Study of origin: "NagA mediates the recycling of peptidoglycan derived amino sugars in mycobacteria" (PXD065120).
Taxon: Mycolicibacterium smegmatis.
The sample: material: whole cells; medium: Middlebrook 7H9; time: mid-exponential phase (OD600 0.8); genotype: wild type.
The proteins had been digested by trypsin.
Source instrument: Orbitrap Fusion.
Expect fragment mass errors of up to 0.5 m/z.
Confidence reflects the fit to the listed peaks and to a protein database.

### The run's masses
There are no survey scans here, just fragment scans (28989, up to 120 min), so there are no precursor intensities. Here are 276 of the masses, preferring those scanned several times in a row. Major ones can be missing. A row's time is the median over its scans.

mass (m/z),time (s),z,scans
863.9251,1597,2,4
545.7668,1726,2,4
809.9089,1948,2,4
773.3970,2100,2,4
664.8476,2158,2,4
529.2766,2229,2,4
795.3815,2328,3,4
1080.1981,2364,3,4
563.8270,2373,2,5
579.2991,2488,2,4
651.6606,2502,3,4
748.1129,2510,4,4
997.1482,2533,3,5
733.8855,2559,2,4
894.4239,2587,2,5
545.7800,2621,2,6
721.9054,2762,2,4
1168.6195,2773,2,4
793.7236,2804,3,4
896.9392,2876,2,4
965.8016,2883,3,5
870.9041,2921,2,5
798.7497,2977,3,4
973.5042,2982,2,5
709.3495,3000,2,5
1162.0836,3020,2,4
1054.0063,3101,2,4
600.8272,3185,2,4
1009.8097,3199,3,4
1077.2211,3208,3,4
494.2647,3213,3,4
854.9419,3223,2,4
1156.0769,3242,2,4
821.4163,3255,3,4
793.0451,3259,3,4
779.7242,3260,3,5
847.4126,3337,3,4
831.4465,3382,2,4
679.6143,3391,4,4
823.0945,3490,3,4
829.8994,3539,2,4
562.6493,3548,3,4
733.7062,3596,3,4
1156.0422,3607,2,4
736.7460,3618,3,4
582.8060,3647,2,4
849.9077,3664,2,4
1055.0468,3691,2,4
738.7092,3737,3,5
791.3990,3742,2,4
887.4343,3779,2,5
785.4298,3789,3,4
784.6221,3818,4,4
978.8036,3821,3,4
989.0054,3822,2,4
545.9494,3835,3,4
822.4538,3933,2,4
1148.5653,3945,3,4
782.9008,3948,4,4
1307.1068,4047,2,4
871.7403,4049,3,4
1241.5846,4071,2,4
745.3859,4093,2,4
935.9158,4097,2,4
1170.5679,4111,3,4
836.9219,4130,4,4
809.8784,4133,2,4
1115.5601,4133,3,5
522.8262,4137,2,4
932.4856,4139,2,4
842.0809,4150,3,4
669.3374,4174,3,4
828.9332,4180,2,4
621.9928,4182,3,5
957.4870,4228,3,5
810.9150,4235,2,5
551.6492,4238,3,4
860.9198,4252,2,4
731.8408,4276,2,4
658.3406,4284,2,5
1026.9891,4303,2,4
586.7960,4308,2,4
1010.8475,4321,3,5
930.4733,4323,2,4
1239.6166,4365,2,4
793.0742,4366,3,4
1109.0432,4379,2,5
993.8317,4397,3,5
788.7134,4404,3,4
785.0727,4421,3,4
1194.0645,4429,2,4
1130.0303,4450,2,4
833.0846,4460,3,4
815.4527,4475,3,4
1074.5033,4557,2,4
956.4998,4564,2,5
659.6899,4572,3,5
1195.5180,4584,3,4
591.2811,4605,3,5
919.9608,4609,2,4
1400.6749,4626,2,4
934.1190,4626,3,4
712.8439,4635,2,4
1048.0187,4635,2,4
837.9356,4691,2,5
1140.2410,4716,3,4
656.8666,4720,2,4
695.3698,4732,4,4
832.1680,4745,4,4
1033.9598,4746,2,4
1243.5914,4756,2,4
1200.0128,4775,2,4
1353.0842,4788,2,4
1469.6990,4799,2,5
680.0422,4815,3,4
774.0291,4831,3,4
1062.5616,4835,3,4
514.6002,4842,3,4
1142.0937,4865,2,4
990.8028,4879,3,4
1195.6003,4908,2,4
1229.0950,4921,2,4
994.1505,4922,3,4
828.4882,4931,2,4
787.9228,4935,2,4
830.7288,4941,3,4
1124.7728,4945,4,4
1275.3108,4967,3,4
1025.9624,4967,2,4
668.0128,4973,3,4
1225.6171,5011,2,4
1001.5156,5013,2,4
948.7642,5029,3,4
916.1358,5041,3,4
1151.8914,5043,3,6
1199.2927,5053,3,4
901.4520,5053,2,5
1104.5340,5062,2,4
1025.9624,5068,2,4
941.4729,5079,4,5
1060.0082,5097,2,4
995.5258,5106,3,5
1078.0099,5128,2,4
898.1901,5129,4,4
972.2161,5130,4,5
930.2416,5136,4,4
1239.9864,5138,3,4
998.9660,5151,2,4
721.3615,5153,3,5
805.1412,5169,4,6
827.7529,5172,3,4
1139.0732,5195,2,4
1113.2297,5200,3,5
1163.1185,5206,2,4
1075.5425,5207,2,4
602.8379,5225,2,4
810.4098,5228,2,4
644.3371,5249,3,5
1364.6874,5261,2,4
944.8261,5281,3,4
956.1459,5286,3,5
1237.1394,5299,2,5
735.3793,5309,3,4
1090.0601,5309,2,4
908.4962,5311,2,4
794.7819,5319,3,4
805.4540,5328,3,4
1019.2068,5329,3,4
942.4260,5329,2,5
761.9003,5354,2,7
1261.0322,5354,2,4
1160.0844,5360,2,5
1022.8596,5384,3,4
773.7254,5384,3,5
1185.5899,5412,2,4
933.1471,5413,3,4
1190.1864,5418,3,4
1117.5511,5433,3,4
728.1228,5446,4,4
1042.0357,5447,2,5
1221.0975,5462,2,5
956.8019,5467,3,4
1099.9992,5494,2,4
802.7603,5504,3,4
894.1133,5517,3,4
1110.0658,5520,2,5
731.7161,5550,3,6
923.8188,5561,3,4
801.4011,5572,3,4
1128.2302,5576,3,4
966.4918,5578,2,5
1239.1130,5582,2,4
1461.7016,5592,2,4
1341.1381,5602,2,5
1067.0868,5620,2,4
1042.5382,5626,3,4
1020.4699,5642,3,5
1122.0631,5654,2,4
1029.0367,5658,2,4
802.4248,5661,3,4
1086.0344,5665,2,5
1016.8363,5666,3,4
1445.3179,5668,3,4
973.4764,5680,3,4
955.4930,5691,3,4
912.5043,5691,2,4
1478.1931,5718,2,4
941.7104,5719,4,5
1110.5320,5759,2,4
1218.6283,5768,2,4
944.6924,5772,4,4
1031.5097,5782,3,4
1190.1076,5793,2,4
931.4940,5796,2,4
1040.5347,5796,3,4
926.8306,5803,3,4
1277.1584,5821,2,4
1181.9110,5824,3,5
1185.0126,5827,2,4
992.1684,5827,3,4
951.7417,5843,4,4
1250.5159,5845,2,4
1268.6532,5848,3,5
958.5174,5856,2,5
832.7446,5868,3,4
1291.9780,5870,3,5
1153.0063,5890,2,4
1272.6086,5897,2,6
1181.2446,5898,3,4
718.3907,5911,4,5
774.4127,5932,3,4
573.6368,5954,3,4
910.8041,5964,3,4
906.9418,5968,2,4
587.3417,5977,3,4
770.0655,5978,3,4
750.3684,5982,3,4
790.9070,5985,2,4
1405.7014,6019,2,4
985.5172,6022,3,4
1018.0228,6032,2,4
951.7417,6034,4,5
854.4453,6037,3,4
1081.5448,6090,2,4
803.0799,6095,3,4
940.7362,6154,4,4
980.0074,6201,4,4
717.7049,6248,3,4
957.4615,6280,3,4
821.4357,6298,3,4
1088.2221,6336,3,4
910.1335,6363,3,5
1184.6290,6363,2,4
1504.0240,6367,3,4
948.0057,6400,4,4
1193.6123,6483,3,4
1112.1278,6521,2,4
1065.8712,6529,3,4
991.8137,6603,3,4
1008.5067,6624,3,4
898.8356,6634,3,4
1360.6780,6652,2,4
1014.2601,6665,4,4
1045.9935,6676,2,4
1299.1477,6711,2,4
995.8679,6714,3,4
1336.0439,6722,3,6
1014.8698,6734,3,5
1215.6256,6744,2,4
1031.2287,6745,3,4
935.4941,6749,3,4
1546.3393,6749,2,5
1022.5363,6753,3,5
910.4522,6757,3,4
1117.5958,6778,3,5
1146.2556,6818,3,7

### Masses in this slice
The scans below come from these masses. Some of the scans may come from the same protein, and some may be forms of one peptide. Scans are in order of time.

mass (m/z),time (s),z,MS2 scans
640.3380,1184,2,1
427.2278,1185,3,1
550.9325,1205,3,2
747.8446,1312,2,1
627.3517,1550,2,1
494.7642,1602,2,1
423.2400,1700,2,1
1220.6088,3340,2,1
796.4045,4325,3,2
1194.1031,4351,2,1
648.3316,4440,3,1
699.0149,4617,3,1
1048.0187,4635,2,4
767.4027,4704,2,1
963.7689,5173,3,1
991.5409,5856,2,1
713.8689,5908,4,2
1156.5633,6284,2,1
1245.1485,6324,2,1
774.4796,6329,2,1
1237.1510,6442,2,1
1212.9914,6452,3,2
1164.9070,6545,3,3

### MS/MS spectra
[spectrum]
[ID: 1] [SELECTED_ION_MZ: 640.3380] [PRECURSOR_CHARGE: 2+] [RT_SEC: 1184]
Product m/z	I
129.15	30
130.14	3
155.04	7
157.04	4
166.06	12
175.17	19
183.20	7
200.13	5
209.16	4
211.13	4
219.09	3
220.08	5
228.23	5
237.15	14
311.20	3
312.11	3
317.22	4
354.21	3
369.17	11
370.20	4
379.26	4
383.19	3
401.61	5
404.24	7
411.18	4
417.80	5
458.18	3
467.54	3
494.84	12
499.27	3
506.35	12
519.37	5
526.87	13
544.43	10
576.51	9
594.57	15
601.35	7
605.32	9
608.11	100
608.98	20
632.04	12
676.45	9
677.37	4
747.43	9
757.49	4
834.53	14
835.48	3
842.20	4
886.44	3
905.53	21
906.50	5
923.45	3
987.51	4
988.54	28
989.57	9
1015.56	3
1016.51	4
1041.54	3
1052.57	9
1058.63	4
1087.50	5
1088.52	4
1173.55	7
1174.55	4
Annotated peaks:
mz,ion
175.17,y1
369.17,y3
506.35,y4
605.32,y5
676.45,y6
747.43,y7
834.53,y8
417.80,y8 2+
905.53,y9
1052.57,y10
526.87,y10 2+
576.51,y11 2+
228.23,b2
211.13,b2-NH3
757.49,b8-NH3
1087.50,b11-H2O
544.43,b11-H2O 2+
677.37,y6 isotope
835.48,y8 isotope
906.50,y9 isotope
Proposed peptide: KVM(ox)ASAAVHGHR
Chance of being right: 99%

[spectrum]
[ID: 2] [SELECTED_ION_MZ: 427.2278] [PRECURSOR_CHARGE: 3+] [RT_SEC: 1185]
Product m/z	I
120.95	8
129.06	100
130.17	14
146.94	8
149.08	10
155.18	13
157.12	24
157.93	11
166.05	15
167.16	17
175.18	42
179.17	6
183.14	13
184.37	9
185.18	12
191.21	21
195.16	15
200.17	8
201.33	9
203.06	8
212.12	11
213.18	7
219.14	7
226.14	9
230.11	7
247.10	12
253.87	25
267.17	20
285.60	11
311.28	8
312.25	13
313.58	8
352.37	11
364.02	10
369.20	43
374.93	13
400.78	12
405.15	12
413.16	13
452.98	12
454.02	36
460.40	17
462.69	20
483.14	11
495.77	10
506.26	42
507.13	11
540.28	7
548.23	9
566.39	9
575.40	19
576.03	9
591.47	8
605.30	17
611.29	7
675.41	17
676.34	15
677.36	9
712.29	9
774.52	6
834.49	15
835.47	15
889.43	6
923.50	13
Same neutral mass as scan 1, in a different charge state and at about the same time. Recurring here: that scan's y1, y3, y4, y5 and y8.
Annotated peaks:
mz,ion
175.18,y1
312.25,y2
369.20,y3
185.18,y3 2+
506.26,y4
253.87,y4 2+
605.30,y5
834.49,y8
267.17,b5 2+
675.41,b7
774.52,b8
200.17,a2
507.13,y4 isotope
Proposed peptide: KVM(ox)ASAAVHGHR
Chance of being right: 99%

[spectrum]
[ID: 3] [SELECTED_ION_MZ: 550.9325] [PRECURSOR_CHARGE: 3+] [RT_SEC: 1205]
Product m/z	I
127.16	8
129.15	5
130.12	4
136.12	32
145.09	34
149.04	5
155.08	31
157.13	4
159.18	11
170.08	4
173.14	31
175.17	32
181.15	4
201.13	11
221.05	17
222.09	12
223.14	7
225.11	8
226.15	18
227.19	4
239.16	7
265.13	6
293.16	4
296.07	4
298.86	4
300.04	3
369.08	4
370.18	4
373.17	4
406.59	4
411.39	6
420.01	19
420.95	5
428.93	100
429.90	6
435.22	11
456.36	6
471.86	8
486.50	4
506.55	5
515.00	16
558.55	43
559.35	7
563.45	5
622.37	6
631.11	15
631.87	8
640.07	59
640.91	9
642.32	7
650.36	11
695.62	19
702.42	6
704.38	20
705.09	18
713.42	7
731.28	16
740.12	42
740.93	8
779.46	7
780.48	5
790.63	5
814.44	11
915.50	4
Annotated peaks:
mz,ion
175.17,y1
428.93,y7 2+
486.50,y8 2+
515.00,y9 2+
558.55,y10 2+
640.07,y11 2+
704.38,y12 2+
740.12,y13 2+
173.14,b2
373.17,b4
702.42,y6-NH3
420.01,y7-H2O 2+
155.08,b2-H2O
226.15,b3-H2O
145.09,a2
136.12,imm(Y)
Proposed peptide: ATAEYSGDHTSSIRR
Chance of being right: 99%

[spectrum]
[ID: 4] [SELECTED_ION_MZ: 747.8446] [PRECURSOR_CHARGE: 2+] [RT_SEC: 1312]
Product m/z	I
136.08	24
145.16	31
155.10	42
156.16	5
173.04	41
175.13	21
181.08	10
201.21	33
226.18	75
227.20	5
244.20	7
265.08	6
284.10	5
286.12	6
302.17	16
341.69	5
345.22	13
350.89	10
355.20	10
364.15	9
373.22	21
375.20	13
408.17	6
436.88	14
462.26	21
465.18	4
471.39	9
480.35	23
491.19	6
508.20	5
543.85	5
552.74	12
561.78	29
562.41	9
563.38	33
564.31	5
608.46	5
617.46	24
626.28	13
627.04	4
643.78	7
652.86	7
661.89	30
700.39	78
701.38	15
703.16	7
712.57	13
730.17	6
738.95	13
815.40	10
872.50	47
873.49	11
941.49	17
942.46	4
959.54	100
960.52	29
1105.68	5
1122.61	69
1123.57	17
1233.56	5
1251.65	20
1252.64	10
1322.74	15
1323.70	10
Relative to scan 3, this peptide measures about 156.10 Da lighter. Recurring here: scan 3's b2, b4 and y1. Moved by the same mass, divided by the ion's charge: scan 3's y8 2+ to 408.17 (y7 2+ here), y9 2+ to 436.88 (y8 2+ here), y10 2+ to 480.35 (y9 2+ here), y11 2+ to 561.78 (y10 2+ here), y12 2+ to 626.28 (y11 2+ here).
Annotated peaks:
mz,ion
175.13,y1
375.20,y3
462.26,y4
563.38,y5
700.39,y6
815.40,y7
408.17,y7 2+
872.50,y8
436.88,y8 2+
959.54,y9
480.35,y9 2+
1122.61,y10
561.78,y10 2+
1251.65,y11
626.28,y11 2+
1322.74,y12
661.89,y12 2+
712.57,y13 2+
173.04,b2
244.20,b3
373.22,b4
941.49,y9-H2O
471.39,y9-H2O 2+
1105.68,y10-NH3
1233.56,y11-H2O
617.46,y11-H2O 2+
652.86,y12-H2O 2+
155.10,b2-H2O
226.18,b3-H2O
355.20,b4-H2O
145.16,a2
345.22,a4
508.20,a5
738.95,prec-H2O 2+
136.08,imm(Y)
564.31,y5 isotope
701.38,y6 isotope
873.49,y8 isotope
960.52,y9 isotope
1123.57,y10 isotope
1252.64,y11 isotope
1323.70,y12 isotope
Proposed peptide: ATAEYSGDHTSSIR
Chance of being right: 99%

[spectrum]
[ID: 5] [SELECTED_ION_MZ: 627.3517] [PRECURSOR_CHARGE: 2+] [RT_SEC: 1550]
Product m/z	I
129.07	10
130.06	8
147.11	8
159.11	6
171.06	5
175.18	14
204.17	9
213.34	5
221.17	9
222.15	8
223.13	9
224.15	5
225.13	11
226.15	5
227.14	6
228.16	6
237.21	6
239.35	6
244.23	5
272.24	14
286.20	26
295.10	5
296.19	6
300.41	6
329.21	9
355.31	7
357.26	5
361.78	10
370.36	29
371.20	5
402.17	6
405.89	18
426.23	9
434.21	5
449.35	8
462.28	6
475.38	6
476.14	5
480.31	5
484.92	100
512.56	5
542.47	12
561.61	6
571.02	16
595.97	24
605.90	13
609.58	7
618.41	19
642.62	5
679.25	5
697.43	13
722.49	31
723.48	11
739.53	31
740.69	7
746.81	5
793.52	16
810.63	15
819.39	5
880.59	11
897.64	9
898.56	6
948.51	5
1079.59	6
Annotated peaks:
mz,ion
175.18,y1
272.24,y2
739.53,y6
370.36,y6 2+
810.63,y7
405.89,y7 2+
897.64,y8
449.35,y8 2+
484.92,y9 2+
542.47,y10 2+
571.02,y11 2+
171.06,b2
286.20,b3
357.26,b4
1079.59,b11
722.49,y6-NH3
793.52,y7-NH3
880.59,y8-NH3
426.23,b5-H2O
329.21,a4
697.43,a8
618.41,prec-H2O 2+
723.48,y6-NH3 isotope
740.69,y6 isotope
898.56,y8 isotope
Proposed peptide: LGDASAPITRPR
Chance of being right: 99%

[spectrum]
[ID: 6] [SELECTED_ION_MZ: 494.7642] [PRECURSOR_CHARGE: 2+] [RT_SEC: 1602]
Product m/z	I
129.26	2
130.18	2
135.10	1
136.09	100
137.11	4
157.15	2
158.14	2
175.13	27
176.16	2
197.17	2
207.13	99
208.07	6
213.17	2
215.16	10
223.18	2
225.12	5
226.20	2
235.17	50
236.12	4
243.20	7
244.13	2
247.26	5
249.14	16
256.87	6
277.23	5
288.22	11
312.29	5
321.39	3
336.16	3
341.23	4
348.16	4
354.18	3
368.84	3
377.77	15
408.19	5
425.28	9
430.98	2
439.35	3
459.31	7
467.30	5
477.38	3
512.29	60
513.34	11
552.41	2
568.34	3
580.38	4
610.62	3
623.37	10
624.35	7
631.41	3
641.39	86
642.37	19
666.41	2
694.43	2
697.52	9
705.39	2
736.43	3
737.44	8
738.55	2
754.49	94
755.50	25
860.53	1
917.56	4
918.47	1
Annotated peaks:
mz,ion
175.13,y1
288.22,y2
425.28,y3
512.29,y4
641.39,y5
754.49,y6
377.77,y6 2+
917.56,y7
235.17,b2
348.16,b3
477.38,b4
157.15,y1-H2O
623.37,y5-H2O
736.43,y6-H2O
737.44,y6-NH3
207.13,a2
136.09,imm(Y)
513.34,y4 isotope
642.37,y5 isotope
738.55,y6-NH3 isotope
755.50,y6 isotope
918.47,y7 isotope
Proposed peptide: AYLESHLR
Chance of being right: 99%

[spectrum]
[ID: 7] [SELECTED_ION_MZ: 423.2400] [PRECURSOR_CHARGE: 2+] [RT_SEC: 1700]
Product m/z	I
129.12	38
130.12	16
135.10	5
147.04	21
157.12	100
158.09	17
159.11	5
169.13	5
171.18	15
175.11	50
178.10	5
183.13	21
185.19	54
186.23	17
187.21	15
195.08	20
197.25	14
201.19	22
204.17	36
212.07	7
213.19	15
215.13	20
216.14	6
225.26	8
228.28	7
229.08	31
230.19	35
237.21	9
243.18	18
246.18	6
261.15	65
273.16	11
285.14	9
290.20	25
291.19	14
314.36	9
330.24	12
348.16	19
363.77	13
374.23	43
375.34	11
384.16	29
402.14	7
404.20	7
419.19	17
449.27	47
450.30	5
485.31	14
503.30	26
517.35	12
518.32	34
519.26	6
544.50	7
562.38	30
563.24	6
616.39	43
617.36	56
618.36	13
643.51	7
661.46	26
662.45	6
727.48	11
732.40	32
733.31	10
Annotated peaks:
mz,ion
147.04,y1
204.17,y2
261.15,y3
374.23,y4
503.30,y5
616.39,y6
230.19,b2
129.12,y1-H2O
243.18,y3-H2O
485.31,y5-H2O
212.07,b2-H2O
213.19,b2-NH3
375.34,y4 isotope
Proposed peptide: TQLELGGK
Chance of being right: 99%

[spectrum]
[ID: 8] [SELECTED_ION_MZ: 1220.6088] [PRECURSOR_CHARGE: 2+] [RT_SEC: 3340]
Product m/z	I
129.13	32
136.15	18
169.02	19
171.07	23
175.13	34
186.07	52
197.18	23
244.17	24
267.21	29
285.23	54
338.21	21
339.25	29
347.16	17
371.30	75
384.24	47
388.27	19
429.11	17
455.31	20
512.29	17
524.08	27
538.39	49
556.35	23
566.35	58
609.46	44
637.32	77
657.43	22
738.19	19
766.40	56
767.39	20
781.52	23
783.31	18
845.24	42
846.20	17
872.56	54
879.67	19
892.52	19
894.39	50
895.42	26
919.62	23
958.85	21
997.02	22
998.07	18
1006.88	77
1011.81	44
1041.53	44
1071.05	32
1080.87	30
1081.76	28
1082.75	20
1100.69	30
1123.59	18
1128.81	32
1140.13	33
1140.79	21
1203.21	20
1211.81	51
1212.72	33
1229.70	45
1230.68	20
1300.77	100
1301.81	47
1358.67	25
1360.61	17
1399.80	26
Annotated peaks:
mz,ion
175.13,y1
371.30,y3
556.35,y5
657.43,y6
872.56,y8
1100.69,y10
1229.70,y11
1300.77,y12
1399.80,y13
1006.88,y18 2+
1071.05,y19 2+
1128.81,y20 2+
566.35,b5
637.32,b6
766.40,b7
894.39,b8
1041.53,b9
1140.79,b10
892.52,b16 2+
538.39,y5-H2O
1123.59,b10-NH3
1211.81,prec-H2O 2+
767.39,b7 isotope
895.42,b8 isotope
1230.68,y11 isotope
1301.81,y12 isotope
Proposed peptide: LADEHAEQFVAEEVSQTGKPVR
Chance of being right: 99%

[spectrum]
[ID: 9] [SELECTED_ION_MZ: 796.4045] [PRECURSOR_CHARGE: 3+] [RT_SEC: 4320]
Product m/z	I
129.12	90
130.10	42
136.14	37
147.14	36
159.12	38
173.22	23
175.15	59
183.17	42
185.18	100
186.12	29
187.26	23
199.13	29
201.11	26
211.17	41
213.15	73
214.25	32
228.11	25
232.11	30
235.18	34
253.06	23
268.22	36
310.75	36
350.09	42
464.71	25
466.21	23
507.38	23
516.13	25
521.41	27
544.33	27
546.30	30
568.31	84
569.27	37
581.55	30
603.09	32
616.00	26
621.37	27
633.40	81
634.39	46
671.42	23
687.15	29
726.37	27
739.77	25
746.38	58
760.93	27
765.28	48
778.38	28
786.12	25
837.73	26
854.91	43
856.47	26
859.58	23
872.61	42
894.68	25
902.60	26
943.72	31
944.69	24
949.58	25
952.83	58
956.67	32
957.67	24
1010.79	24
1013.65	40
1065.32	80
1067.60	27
Annotated peaks:
mz,ion
175.15,y1
546.30,y4
633.40,y5
746.38,y6
859.58,y7
956.67,y8
1013.65,y9
507.38,y9 2+
621.37,y11 2+
778.38,y14 2+
603.09,y16 3+
952.83,y17 2+
213.15,b2
765.28,b15 2+
185.18,a2
466.21,b5-H2O or b9 2+
136.14,imm(Y)
957.67,y8 isotope
Proposed peptide: IVVGDPHDPDTDLGPLISYAHR
Chance of being right: 99%

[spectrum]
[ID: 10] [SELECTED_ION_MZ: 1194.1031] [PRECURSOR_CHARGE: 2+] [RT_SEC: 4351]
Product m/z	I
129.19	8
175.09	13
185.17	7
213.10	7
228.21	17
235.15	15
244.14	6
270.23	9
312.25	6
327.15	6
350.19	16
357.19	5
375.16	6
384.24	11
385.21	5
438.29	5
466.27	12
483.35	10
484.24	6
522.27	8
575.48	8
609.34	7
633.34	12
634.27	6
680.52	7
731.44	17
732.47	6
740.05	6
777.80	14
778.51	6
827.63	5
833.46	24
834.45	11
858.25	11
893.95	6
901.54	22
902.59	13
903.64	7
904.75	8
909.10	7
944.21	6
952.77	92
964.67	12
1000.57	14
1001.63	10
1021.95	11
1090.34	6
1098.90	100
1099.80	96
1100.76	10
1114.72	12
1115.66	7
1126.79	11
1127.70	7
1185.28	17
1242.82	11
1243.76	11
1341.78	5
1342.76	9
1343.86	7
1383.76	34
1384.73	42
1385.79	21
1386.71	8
The same neutral mass as scan 9, at another charge. The peaks in common include that scan's b2, y1, y5 and y17 2+.
Annotated peaks:
mz,ion
175.09,y1
633.34,y5
1126.79,y10
1342.76,y12
777.80,y14 2+
952.77,y17 2+
213.10,b2
833.46,b8
466.27,b5-H2O
185.17,a2
1185.28,prec-H2O 2+
634.27,y5 isotope
834.45,b8 isotope
1127.70,y10 isotope
1343.86,y12 isotope
Proposed peptide: IVVGDPHDPDTDLGPLISYAHR
Chance of being right: 90%

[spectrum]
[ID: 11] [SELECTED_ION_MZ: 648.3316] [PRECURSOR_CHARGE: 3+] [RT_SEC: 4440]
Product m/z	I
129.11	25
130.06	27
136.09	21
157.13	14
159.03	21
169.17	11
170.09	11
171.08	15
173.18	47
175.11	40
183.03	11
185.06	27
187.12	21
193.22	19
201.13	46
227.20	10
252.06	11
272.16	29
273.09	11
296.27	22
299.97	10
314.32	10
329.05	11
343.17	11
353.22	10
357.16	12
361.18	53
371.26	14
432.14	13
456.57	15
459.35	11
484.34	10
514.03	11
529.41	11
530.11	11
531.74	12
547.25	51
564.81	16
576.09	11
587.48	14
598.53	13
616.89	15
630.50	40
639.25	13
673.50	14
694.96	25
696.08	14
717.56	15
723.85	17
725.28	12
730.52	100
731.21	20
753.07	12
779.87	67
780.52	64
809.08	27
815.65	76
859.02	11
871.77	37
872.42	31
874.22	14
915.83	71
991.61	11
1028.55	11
Annotated peaks:
mz,ion
175.11,y1
361.18,y2
547.25,y4
529.41,y9 2+
564.81,y10 2+
630.50,y11 2+
694.96,y12 2+
730.52,y13 2+
779.87,y14 2+
815.65,y15 2+
871.77,y16 2+
915.83,y17 2+
201.13,b2
314.32,b3
484.34,b5
1028.55,b11
157.13,y1-H2O
343.17,y2-H2O
173.18,a2
159.03,imm(W)
Proposed peptide: ISLAVAEMAAARPDGEWR
Chance of being right: 99%

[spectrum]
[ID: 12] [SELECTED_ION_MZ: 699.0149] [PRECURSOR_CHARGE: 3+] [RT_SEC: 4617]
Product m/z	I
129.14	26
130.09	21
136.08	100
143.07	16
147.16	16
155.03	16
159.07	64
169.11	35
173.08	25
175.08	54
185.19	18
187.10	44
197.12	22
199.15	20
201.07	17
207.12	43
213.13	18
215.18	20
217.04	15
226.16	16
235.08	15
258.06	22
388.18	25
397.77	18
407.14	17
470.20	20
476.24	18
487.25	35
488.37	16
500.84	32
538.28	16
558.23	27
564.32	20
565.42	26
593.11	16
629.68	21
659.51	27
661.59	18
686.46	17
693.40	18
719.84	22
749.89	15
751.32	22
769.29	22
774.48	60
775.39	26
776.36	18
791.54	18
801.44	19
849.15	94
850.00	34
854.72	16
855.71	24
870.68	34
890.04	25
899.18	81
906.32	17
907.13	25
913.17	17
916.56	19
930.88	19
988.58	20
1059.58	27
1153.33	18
Annotated peaks:
mz,ion
175.08,y1
388.18,y4
487.25,y5
558.23,y6
659.51,y7
774.48,y8
988.58,y10
1059.58,y11
187.10,b2
661.59,b13 2+
769.29,b15 2+
854.72,b17 2+
890.04,b18 2+
169.11,b2-H2O
916.56,b19-H2O 2+
159.07,a2
538.28,a5
136.08,imm(Y)
Proposed peptide: SVSEYNLATAADVDTAVAAAR
Chance of being right: 99%

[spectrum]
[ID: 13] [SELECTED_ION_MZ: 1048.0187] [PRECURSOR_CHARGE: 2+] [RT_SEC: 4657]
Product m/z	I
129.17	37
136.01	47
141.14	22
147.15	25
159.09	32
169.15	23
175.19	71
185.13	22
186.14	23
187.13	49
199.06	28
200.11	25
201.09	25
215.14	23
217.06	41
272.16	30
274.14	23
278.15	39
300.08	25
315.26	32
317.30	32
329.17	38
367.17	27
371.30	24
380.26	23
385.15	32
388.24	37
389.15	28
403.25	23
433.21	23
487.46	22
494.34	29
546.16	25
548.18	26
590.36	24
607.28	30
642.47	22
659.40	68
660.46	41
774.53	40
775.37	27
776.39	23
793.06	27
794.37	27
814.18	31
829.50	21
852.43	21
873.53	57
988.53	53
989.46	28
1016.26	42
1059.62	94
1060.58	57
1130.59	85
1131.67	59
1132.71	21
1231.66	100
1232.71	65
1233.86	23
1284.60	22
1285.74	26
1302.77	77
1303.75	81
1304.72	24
Same neutral mass as scan 12, in a different charge state. Recurring here: scan 12's b2, y1, y4, y5, y7, y8, y10 and y11.
Annotated peaks:
mz,ion
175.19,y1
317.30,y3
388.24,y4
487.46,y5
659.40,y7
774.53,y8
873.53,y9
988.53,y10
1059.62,y11
1130.59,y12
1231.66,y13
1302.77,y14
187.13,b2
274.14,b3
403.25,b4
371.30,y4-NH3
642.47,y7-NH3
1284.60,y14-H2O
1285.74,y14-NH3
169.15,b2-H2O
385.15,b4-H2O
548.18,b5-H2O
159.09,a2
136.01,imm(Y)
989.46,y10 isotope
1060.58,y11 isotope
1131.67,y12 isotope
1232.71,y13 isotope
Proposed peptide: SVSEYNLATAADVDTAVAAAR
Chance of being right: 99%

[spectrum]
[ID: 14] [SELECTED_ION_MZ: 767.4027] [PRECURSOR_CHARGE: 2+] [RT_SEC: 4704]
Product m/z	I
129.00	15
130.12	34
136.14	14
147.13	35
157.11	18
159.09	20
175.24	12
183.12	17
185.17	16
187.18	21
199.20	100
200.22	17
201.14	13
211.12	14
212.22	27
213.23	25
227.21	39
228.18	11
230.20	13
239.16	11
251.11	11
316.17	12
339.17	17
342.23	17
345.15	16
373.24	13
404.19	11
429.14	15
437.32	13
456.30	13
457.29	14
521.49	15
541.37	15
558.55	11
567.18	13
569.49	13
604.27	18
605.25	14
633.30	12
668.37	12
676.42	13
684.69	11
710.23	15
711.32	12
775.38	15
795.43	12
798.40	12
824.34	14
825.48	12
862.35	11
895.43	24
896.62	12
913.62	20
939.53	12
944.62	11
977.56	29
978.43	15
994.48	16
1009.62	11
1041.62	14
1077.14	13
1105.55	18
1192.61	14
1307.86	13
Annotated peaks:
mz,ion
147.13,y1
567.18,y4
668.37,y5
895.43,y7
1105.55,y9
1192.61,y10
227.21,b2
342.23,b3
429.14,b4
130.12,y1-NH3
199.20,a2
939.53,a9
159.09,imm(W)
896.62,y7 isotope
Proposed peptide: LIDSPLQVTM(ox)WSK
Chance of being right: 99%

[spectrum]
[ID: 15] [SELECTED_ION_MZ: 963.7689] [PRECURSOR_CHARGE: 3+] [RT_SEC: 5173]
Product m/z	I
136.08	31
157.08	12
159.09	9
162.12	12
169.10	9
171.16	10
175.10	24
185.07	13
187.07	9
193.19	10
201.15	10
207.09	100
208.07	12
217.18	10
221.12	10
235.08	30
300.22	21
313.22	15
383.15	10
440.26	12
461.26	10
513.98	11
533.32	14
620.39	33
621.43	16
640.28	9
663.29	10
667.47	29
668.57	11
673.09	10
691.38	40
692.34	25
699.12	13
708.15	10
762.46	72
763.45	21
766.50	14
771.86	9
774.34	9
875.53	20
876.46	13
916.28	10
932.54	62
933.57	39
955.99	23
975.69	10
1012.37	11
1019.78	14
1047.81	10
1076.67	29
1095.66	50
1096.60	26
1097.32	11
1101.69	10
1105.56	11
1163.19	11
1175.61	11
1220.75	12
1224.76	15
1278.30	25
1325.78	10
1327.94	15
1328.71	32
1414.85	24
Annotated peaks:
mz,ion
175.10,y1
533.32,y4
620.39,y5
691.38,y6
762.46,y7
875.53,y8
932.54,y9
1095.66,y10
1224.76,y11
1325.78,y12
1012.37,y18 2+
1047.81,y19 2+
235.08,b2
217.18,b2-H2O
663.29,b6-H2O
207.09,a2
136.08,imm(Y)
159.09,imm(W)
621.43,y5 isotope
763.45,y7 isotope
876.46,y8 isotope
933.57,y9 isotope
1096.60,y10 isotope
Proposed peptide: SFTDDDDALRQANDTEYGLAASAWTR
Chance of being right: 99%

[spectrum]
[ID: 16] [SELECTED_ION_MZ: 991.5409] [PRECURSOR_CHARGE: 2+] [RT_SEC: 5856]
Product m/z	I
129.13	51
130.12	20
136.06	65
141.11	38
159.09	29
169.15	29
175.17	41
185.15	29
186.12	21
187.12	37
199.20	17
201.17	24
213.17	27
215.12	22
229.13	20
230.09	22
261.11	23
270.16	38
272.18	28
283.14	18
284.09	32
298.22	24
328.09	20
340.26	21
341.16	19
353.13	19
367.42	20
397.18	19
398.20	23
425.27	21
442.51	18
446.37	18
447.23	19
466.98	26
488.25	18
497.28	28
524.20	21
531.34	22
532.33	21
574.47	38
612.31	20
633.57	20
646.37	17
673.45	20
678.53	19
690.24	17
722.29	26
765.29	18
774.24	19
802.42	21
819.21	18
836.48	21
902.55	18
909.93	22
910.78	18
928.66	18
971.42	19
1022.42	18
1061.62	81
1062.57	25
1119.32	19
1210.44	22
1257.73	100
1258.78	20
Annotated peaks:
mz,ion
446.37,y3
574.47,y5
673.45,y6
836.48,y7
1061.62,y10
531.34,y10 2+
1257.73,y12
213.17,b2
328.09,b3
425.27,b4
129.13,y1-H2O
185.15,a2
397.18,a4
136.06,imm(Y)
159.09,imm(W)
1062.57,y10 isotope
1258.78,y12 isotope
Proposed peptide: VIDPATGAPVPGAYVAGWIK
Chance of being right: 90%

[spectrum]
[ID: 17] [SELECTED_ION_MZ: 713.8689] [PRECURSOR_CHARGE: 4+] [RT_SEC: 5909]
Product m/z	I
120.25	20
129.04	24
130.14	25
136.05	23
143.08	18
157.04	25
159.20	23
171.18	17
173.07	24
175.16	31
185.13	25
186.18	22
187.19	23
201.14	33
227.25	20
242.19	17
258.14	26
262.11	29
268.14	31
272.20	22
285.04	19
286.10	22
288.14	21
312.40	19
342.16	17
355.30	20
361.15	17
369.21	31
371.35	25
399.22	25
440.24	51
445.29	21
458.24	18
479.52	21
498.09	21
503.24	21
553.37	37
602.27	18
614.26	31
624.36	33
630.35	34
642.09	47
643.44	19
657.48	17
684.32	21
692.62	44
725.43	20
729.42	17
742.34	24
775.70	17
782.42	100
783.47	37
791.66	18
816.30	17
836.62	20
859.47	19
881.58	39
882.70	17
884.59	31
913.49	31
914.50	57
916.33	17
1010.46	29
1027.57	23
Annotated peaks:
mz,ion
175.16,y1
369.21,y3
440.24,y4
553.37,y5
624.36,y6
725.43,y7
782.42,y8
881.58,y9
692.62,y15 2+
742.34,y16 2+
791.66,y17 2+
775.70,y24 3+
185.13,b2
272.20,b3
642.09,y14 2+ or y20-H2O 3+
1010.46,y10 or b11
783.47,y8 isotope
882.70,y9 isotope
Proposed peptide: LASEAGLPDGVFNVVTGSGAEVGTALAGHR
Chance of being right: 99%

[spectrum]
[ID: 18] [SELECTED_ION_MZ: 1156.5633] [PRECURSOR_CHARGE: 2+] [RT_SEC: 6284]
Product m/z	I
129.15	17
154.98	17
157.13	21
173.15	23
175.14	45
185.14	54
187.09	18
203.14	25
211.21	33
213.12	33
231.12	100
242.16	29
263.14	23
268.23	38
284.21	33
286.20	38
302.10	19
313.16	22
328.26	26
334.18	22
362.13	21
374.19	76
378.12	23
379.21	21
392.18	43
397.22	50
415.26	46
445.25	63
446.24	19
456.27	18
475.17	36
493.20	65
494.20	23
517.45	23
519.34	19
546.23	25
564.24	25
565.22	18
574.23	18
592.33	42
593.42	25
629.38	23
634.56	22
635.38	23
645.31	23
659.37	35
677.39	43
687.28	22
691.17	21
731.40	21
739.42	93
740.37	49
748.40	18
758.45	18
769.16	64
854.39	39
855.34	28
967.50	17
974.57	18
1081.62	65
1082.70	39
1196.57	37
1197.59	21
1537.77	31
Annotated peaks:
mz,ion
175.14,y1
374.19,y4
445.25,y5
592.33,y6
739.42,y7
854.39,y8
967.50,y9
1081.62,y10
1196.57,y11
769.16,y15 2+
185.14,b2
286.20,b3
415.26,b4
677.39,b6
574.23,y6-H2O
268.23,b3-H2O
397.22,b4-H2O
659.37,b6-H2O
758.45,b7-H2O
748.40,a7
157.13,a2 or y1-H2O
446.24,y5 isotope
740.37,y7 isotope
855.34,y8 isotope
1082.70,y10 isotope
1197.59,y11 isotope
Proposed peptide: LATEFDVPGSVDNIDFFAGAAR
Chance of being right: 99%

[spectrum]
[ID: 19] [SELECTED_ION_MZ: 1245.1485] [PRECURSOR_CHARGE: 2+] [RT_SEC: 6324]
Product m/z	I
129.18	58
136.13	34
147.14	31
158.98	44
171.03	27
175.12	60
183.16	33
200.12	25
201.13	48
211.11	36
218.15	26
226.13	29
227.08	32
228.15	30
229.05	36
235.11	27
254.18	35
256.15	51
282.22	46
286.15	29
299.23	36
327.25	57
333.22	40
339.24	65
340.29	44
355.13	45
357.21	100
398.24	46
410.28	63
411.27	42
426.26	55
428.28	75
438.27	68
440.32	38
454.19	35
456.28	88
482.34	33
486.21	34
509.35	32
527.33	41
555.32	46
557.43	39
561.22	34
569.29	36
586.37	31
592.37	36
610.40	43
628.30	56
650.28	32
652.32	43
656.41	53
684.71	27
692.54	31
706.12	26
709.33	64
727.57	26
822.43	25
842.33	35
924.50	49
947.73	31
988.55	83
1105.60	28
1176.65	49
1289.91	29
Annotated peaks:
mz,ion
147.14,y1
333.22,y2
650.28,y5
988.55,y8
201.13,b2
357.21,b4
456.28,b5
555.32,b6
727.57,b8
339.24,b4-H2O
438.27,b5-H2O
822.43,b9-H2O
136.13,imm(Y)
158.98,imm(W)
Proposed peptide: EAVGVVATITPWNYPLQM(ox)AVWK
Chance of being right: 90%

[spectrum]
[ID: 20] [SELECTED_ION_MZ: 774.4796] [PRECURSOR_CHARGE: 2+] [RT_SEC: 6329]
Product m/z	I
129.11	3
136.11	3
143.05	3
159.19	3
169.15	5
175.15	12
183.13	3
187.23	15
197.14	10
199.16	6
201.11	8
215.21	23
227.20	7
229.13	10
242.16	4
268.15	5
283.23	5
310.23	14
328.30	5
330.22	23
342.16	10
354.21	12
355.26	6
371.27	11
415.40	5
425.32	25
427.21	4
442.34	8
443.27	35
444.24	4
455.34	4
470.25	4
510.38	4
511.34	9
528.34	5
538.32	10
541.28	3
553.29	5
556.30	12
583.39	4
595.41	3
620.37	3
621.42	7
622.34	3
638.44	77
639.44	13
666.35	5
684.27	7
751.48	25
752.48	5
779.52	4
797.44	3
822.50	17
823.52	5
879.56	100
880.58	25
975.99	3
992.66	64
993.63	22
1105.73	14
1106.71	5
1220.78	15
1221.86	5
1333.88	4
Annotated peaks:
mz,ion
175.15,y1
371.27,y3
442.34,y4
541.28,y5
638.44,y6
751.48,y7
822.50,y8
879.56,y9
992.66,y10
1105.73,y11
553.29,y11 2+
1220.78,y12
1333.88,y13
215.21,b2
328.30,b3
443.27,b4
556.30,b5
797.44,b8
1106.71,b11
354.21,y3-NH3
620.37,y6-H2O
621.42,y6-NH3
197.14,b2-H2O
310.23,b3-H2O
538.32,b5-H2O
779.52,b8-H2O
187.23,a2
415.40,a4
528.34,a5
425.32,y4-NH3 or b4-H2O
444.24,b4 isotope
622.34,y6-NH3 isotope
639.44,y6 isotope
752.48,y7 isotope
823.52,y8 isotope
880.58,y9 isotope
993.63,y10 isotope
1221.86,y12 isotope
Proposed peptide: LTLDILGAIPVAPVR
Chance of being right: 99%

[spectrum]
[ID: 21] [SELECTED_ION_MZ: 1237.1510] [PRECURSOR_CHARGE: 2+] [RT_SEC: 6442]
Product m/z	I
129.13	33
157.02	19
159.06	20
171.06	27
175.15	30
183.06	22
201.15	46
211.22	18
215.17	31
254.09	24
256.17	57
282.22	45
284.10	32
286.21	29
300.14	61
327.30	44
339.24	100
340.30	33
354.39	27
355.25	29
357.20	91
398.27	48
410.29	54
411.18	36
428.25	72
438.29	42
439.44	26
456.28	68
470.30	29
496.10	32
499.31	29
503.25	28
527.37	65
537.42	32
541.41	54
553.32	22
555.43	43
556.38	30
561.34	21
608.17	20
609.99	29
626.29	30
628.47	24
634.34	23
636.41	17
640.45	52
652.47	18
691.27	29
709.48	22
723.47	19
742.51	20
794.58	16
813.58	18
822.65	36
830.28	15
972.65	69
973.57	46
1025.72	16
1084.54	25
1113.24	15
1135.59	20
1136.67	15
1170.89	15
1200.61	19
Relative to scan 19, this peptide measures about 15.99 Da lighter. Shared peaks include scan 19's b2, b4, b5 and b6. Shifted by that mass: that scan's y5 to 634.34, y8 to 972.65.
Annotated peaks:
mz,ion
503.25,y4
634.34,y5
972.65,y8
1135.59,y9
201.15,b2
300.14,b3
357.20,b4
456.28,b5
555.43,b6
626.29,b7
129.13,y1-H2O
183.06,b2-H2O
282.22,b3-H2O
339.24,b4-H2O
438.29,b5-H2O
537.42,b6-H2O
709.48,b8-H2O
428.25,a5
527.37,a6
159.06,imm(W)
973.57,y8 isotope
1136.67,y9 isotope
Proposed peptide: EAVGVVATITPWNYPLQMAVWK
Chance of being right: 90%

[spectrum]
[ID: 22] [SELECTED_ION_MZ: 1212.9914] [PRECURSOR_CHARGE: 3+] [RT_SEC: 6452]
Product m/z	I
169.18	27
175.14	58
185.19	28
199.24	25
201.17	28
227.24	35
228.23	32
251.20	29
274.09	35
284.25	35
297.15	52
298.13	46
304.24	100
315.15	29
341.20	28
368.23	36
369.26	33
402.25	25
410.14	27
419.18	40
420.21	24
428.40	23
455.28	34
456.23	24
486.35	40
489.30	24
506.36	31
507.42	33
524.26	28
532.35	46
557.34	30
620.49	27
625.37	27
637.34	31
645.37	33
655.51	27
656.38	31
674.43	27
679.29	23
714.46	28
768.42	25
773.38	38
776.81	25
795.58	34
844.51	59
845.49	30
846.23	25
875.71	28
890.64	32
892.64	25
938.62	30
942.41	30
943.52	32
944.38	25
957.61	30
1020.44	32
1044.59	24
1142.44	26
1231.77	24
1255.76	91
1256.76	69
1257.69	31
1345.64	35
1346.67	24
Annotated peaks:
mz,ion
175.14,y1
304.24,y2
419.18,y3
532.35,y4
645.37,y5
773.38,y6
943.52,y8
1044.59,y9
1345.64,y12
251.20,b2
957.61,b9
1255.76,b12
402.25,y3-NH3
844.51,y7 or b8
1256.76,b12 isotope
1346.67,y12 isotope
Proposed peptide: LHPLPQGTLQGIPAQASSLLGLVDDATVAQIIDER
Chance of being right: 90%

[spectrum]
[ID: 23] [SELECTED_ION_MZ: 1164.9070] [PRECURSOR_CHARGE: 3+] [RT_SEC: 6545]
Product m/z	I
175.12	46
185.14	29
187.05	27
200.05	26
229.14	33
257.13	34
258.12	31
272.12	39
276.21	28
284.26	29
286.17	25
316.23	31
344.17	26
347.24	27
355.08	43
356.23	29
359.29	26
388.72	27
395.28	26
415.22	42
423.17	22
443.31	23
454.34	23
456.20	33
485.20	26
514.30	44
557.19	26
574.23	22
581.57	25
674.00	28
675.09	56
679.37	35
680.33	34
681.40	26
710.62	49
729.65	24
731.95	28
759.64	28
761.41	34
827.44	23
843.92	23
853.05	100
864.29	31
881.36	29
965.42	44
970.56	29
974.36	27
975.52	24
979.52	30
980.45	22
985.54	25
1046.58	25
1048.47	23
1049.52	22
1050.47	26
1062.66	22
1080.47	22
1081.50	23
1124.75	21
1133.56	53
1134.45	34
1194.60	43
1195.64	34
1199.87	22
Annotated peaks:
mz,ion
175.12,y1
276.21,y2
347.24,y3
679.37,y6
979.52,y9
1080.47,y10
1194.60,y11
316.23,b3
415.22,b4
514.30,b5
980.45,y9 isotope
1195.64,y11 isotope
Proposed peptide: APFVVFSDADLDAAVQGAVAGALINTGQDC(cam)TAATR
Chance of being right: 90%

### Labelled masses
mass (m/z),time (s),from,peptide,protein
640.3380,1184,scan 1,KVM(ox)ASAAVHGHR,Betaine-aldehyde dehydrogenase (I7FYK1)
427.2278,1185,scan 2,KVM(ox)ASAAVHGHR,Betaine-aldehyde dehydrogenase (I7FYK1)
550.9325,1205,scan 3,ATAEYSGDHTSSIRR,Betaine-aldehyde dehydrogenase (I7FYK1)
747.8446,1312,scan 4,ATAEYSGDHTSSIR,Betaine-aldehyde dehydrogenase (I7FYK1)
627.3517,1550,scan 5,LGDASAPITRPR,fprB
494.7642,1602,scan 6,AYLESHLR,Thioesterase (A0R1C1)
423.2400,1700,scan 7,TQLELGGK,Betaine-aldehyde dehydrogenase (I7FYK1)
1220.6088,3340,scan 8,LADEHAEQFVAEEVSQTGKPVR,Betaine-aldehyde dehydrogenase (I7FYK1)
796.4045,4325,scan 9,IVVGDPHDPDTDLGPLISYAHR,Betaine-aldehyde dehydrogenase (I7FYK1)
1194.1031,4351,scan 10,IVVGDPHDPDTDLGPLISYAHR,Betaine-aldehyde dehydrogenase (I7FYK1)
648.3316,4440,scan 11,ISLAVAEMAAARPDGEWR,Thioesterase (I7G3W4)
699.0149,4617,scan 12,SVSEYNLATAADVDTAVAAAR,Betaine-aldehyde dehydrogenase (I7FYK1)
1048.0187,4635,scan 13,SVSEYNLATAADVDTAVAAAR,Betaine-aldehyde dehydrogenase (I7FYK1)
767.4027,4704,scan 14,LIDSPLQVTM(ox)WSK,Thioesterase (A0R1C1)
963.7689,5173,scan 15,SFTDDDDALRQANDTEYGLAASAWTR,Betaine-aldehyde dehydrogenase (I7FYK1)
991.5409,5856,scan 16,VIDPATGAPVPGAYVAGWIK,fprB
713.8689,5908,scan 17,LASEAGLPDGVFNVVTGSGAEVGTALAGHR,Betaine-aldehyde dehydrogenase (I7FYK1)
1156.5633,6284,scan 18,LATEFDVPGSVDNIDFFAGAAR,Betaine-aldehyde dehydrogenase (I7FYK1)
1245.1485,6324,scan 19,EAVGVVATITPWNYPLQM(ox)AVWK,Betaine-aldehyde dehydrogenase (I7FYK1)
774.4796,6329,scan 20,LTLDILGAIPVAPVR,Thioesterase (I7G3W4)
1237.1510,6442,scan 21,EAVGVVATITPWNYPLQMAVWK,Betaine-aldehyde dehydrogenase (I7FYK1)
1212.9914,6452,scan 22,LHPLPQGTLQGIPAQASSLLGLVDDATVAQIIDER,hemY
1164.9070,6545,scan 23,APFVVFSDADLDAAVQGAVAGALINTGQDC(cam)TAATR,Betaine-aldehyde dehydrogenase (I7FYK1)

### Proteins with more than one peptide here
- Scans 1, 2, 3, 4, 7, 8, 9, 10, 12, 13, 15, 17, 18, 19, 21 and 23: 12 peptides of Betaine-aldehyde dehydrogenase (MSMEI_1625, I7FYK1). These scans cover residues 34-54, 78-121, 127-163, 192-221, 237-291, 313-334 and 393-418 of its 495 residues.
- Scans 5 and 16: 2 peptides of ferredoxin--NADP(+) reductase (fprB, I7GEM3). These scans cover residues 353-364 and 433-452 of its 557 residues.
- Scans 6 and 14: 2 peptides of Thioesterase (MSMEG_4698, A0R1C1). These scans cover residues 65-77 and 128-135 of its 135 residues.
- Scans 11 and 20: 2 peptides of Thioesterase (MSMEI_3819, I7G3W4). These scans cover residues 60-74 and 86-103 of its 265 residues.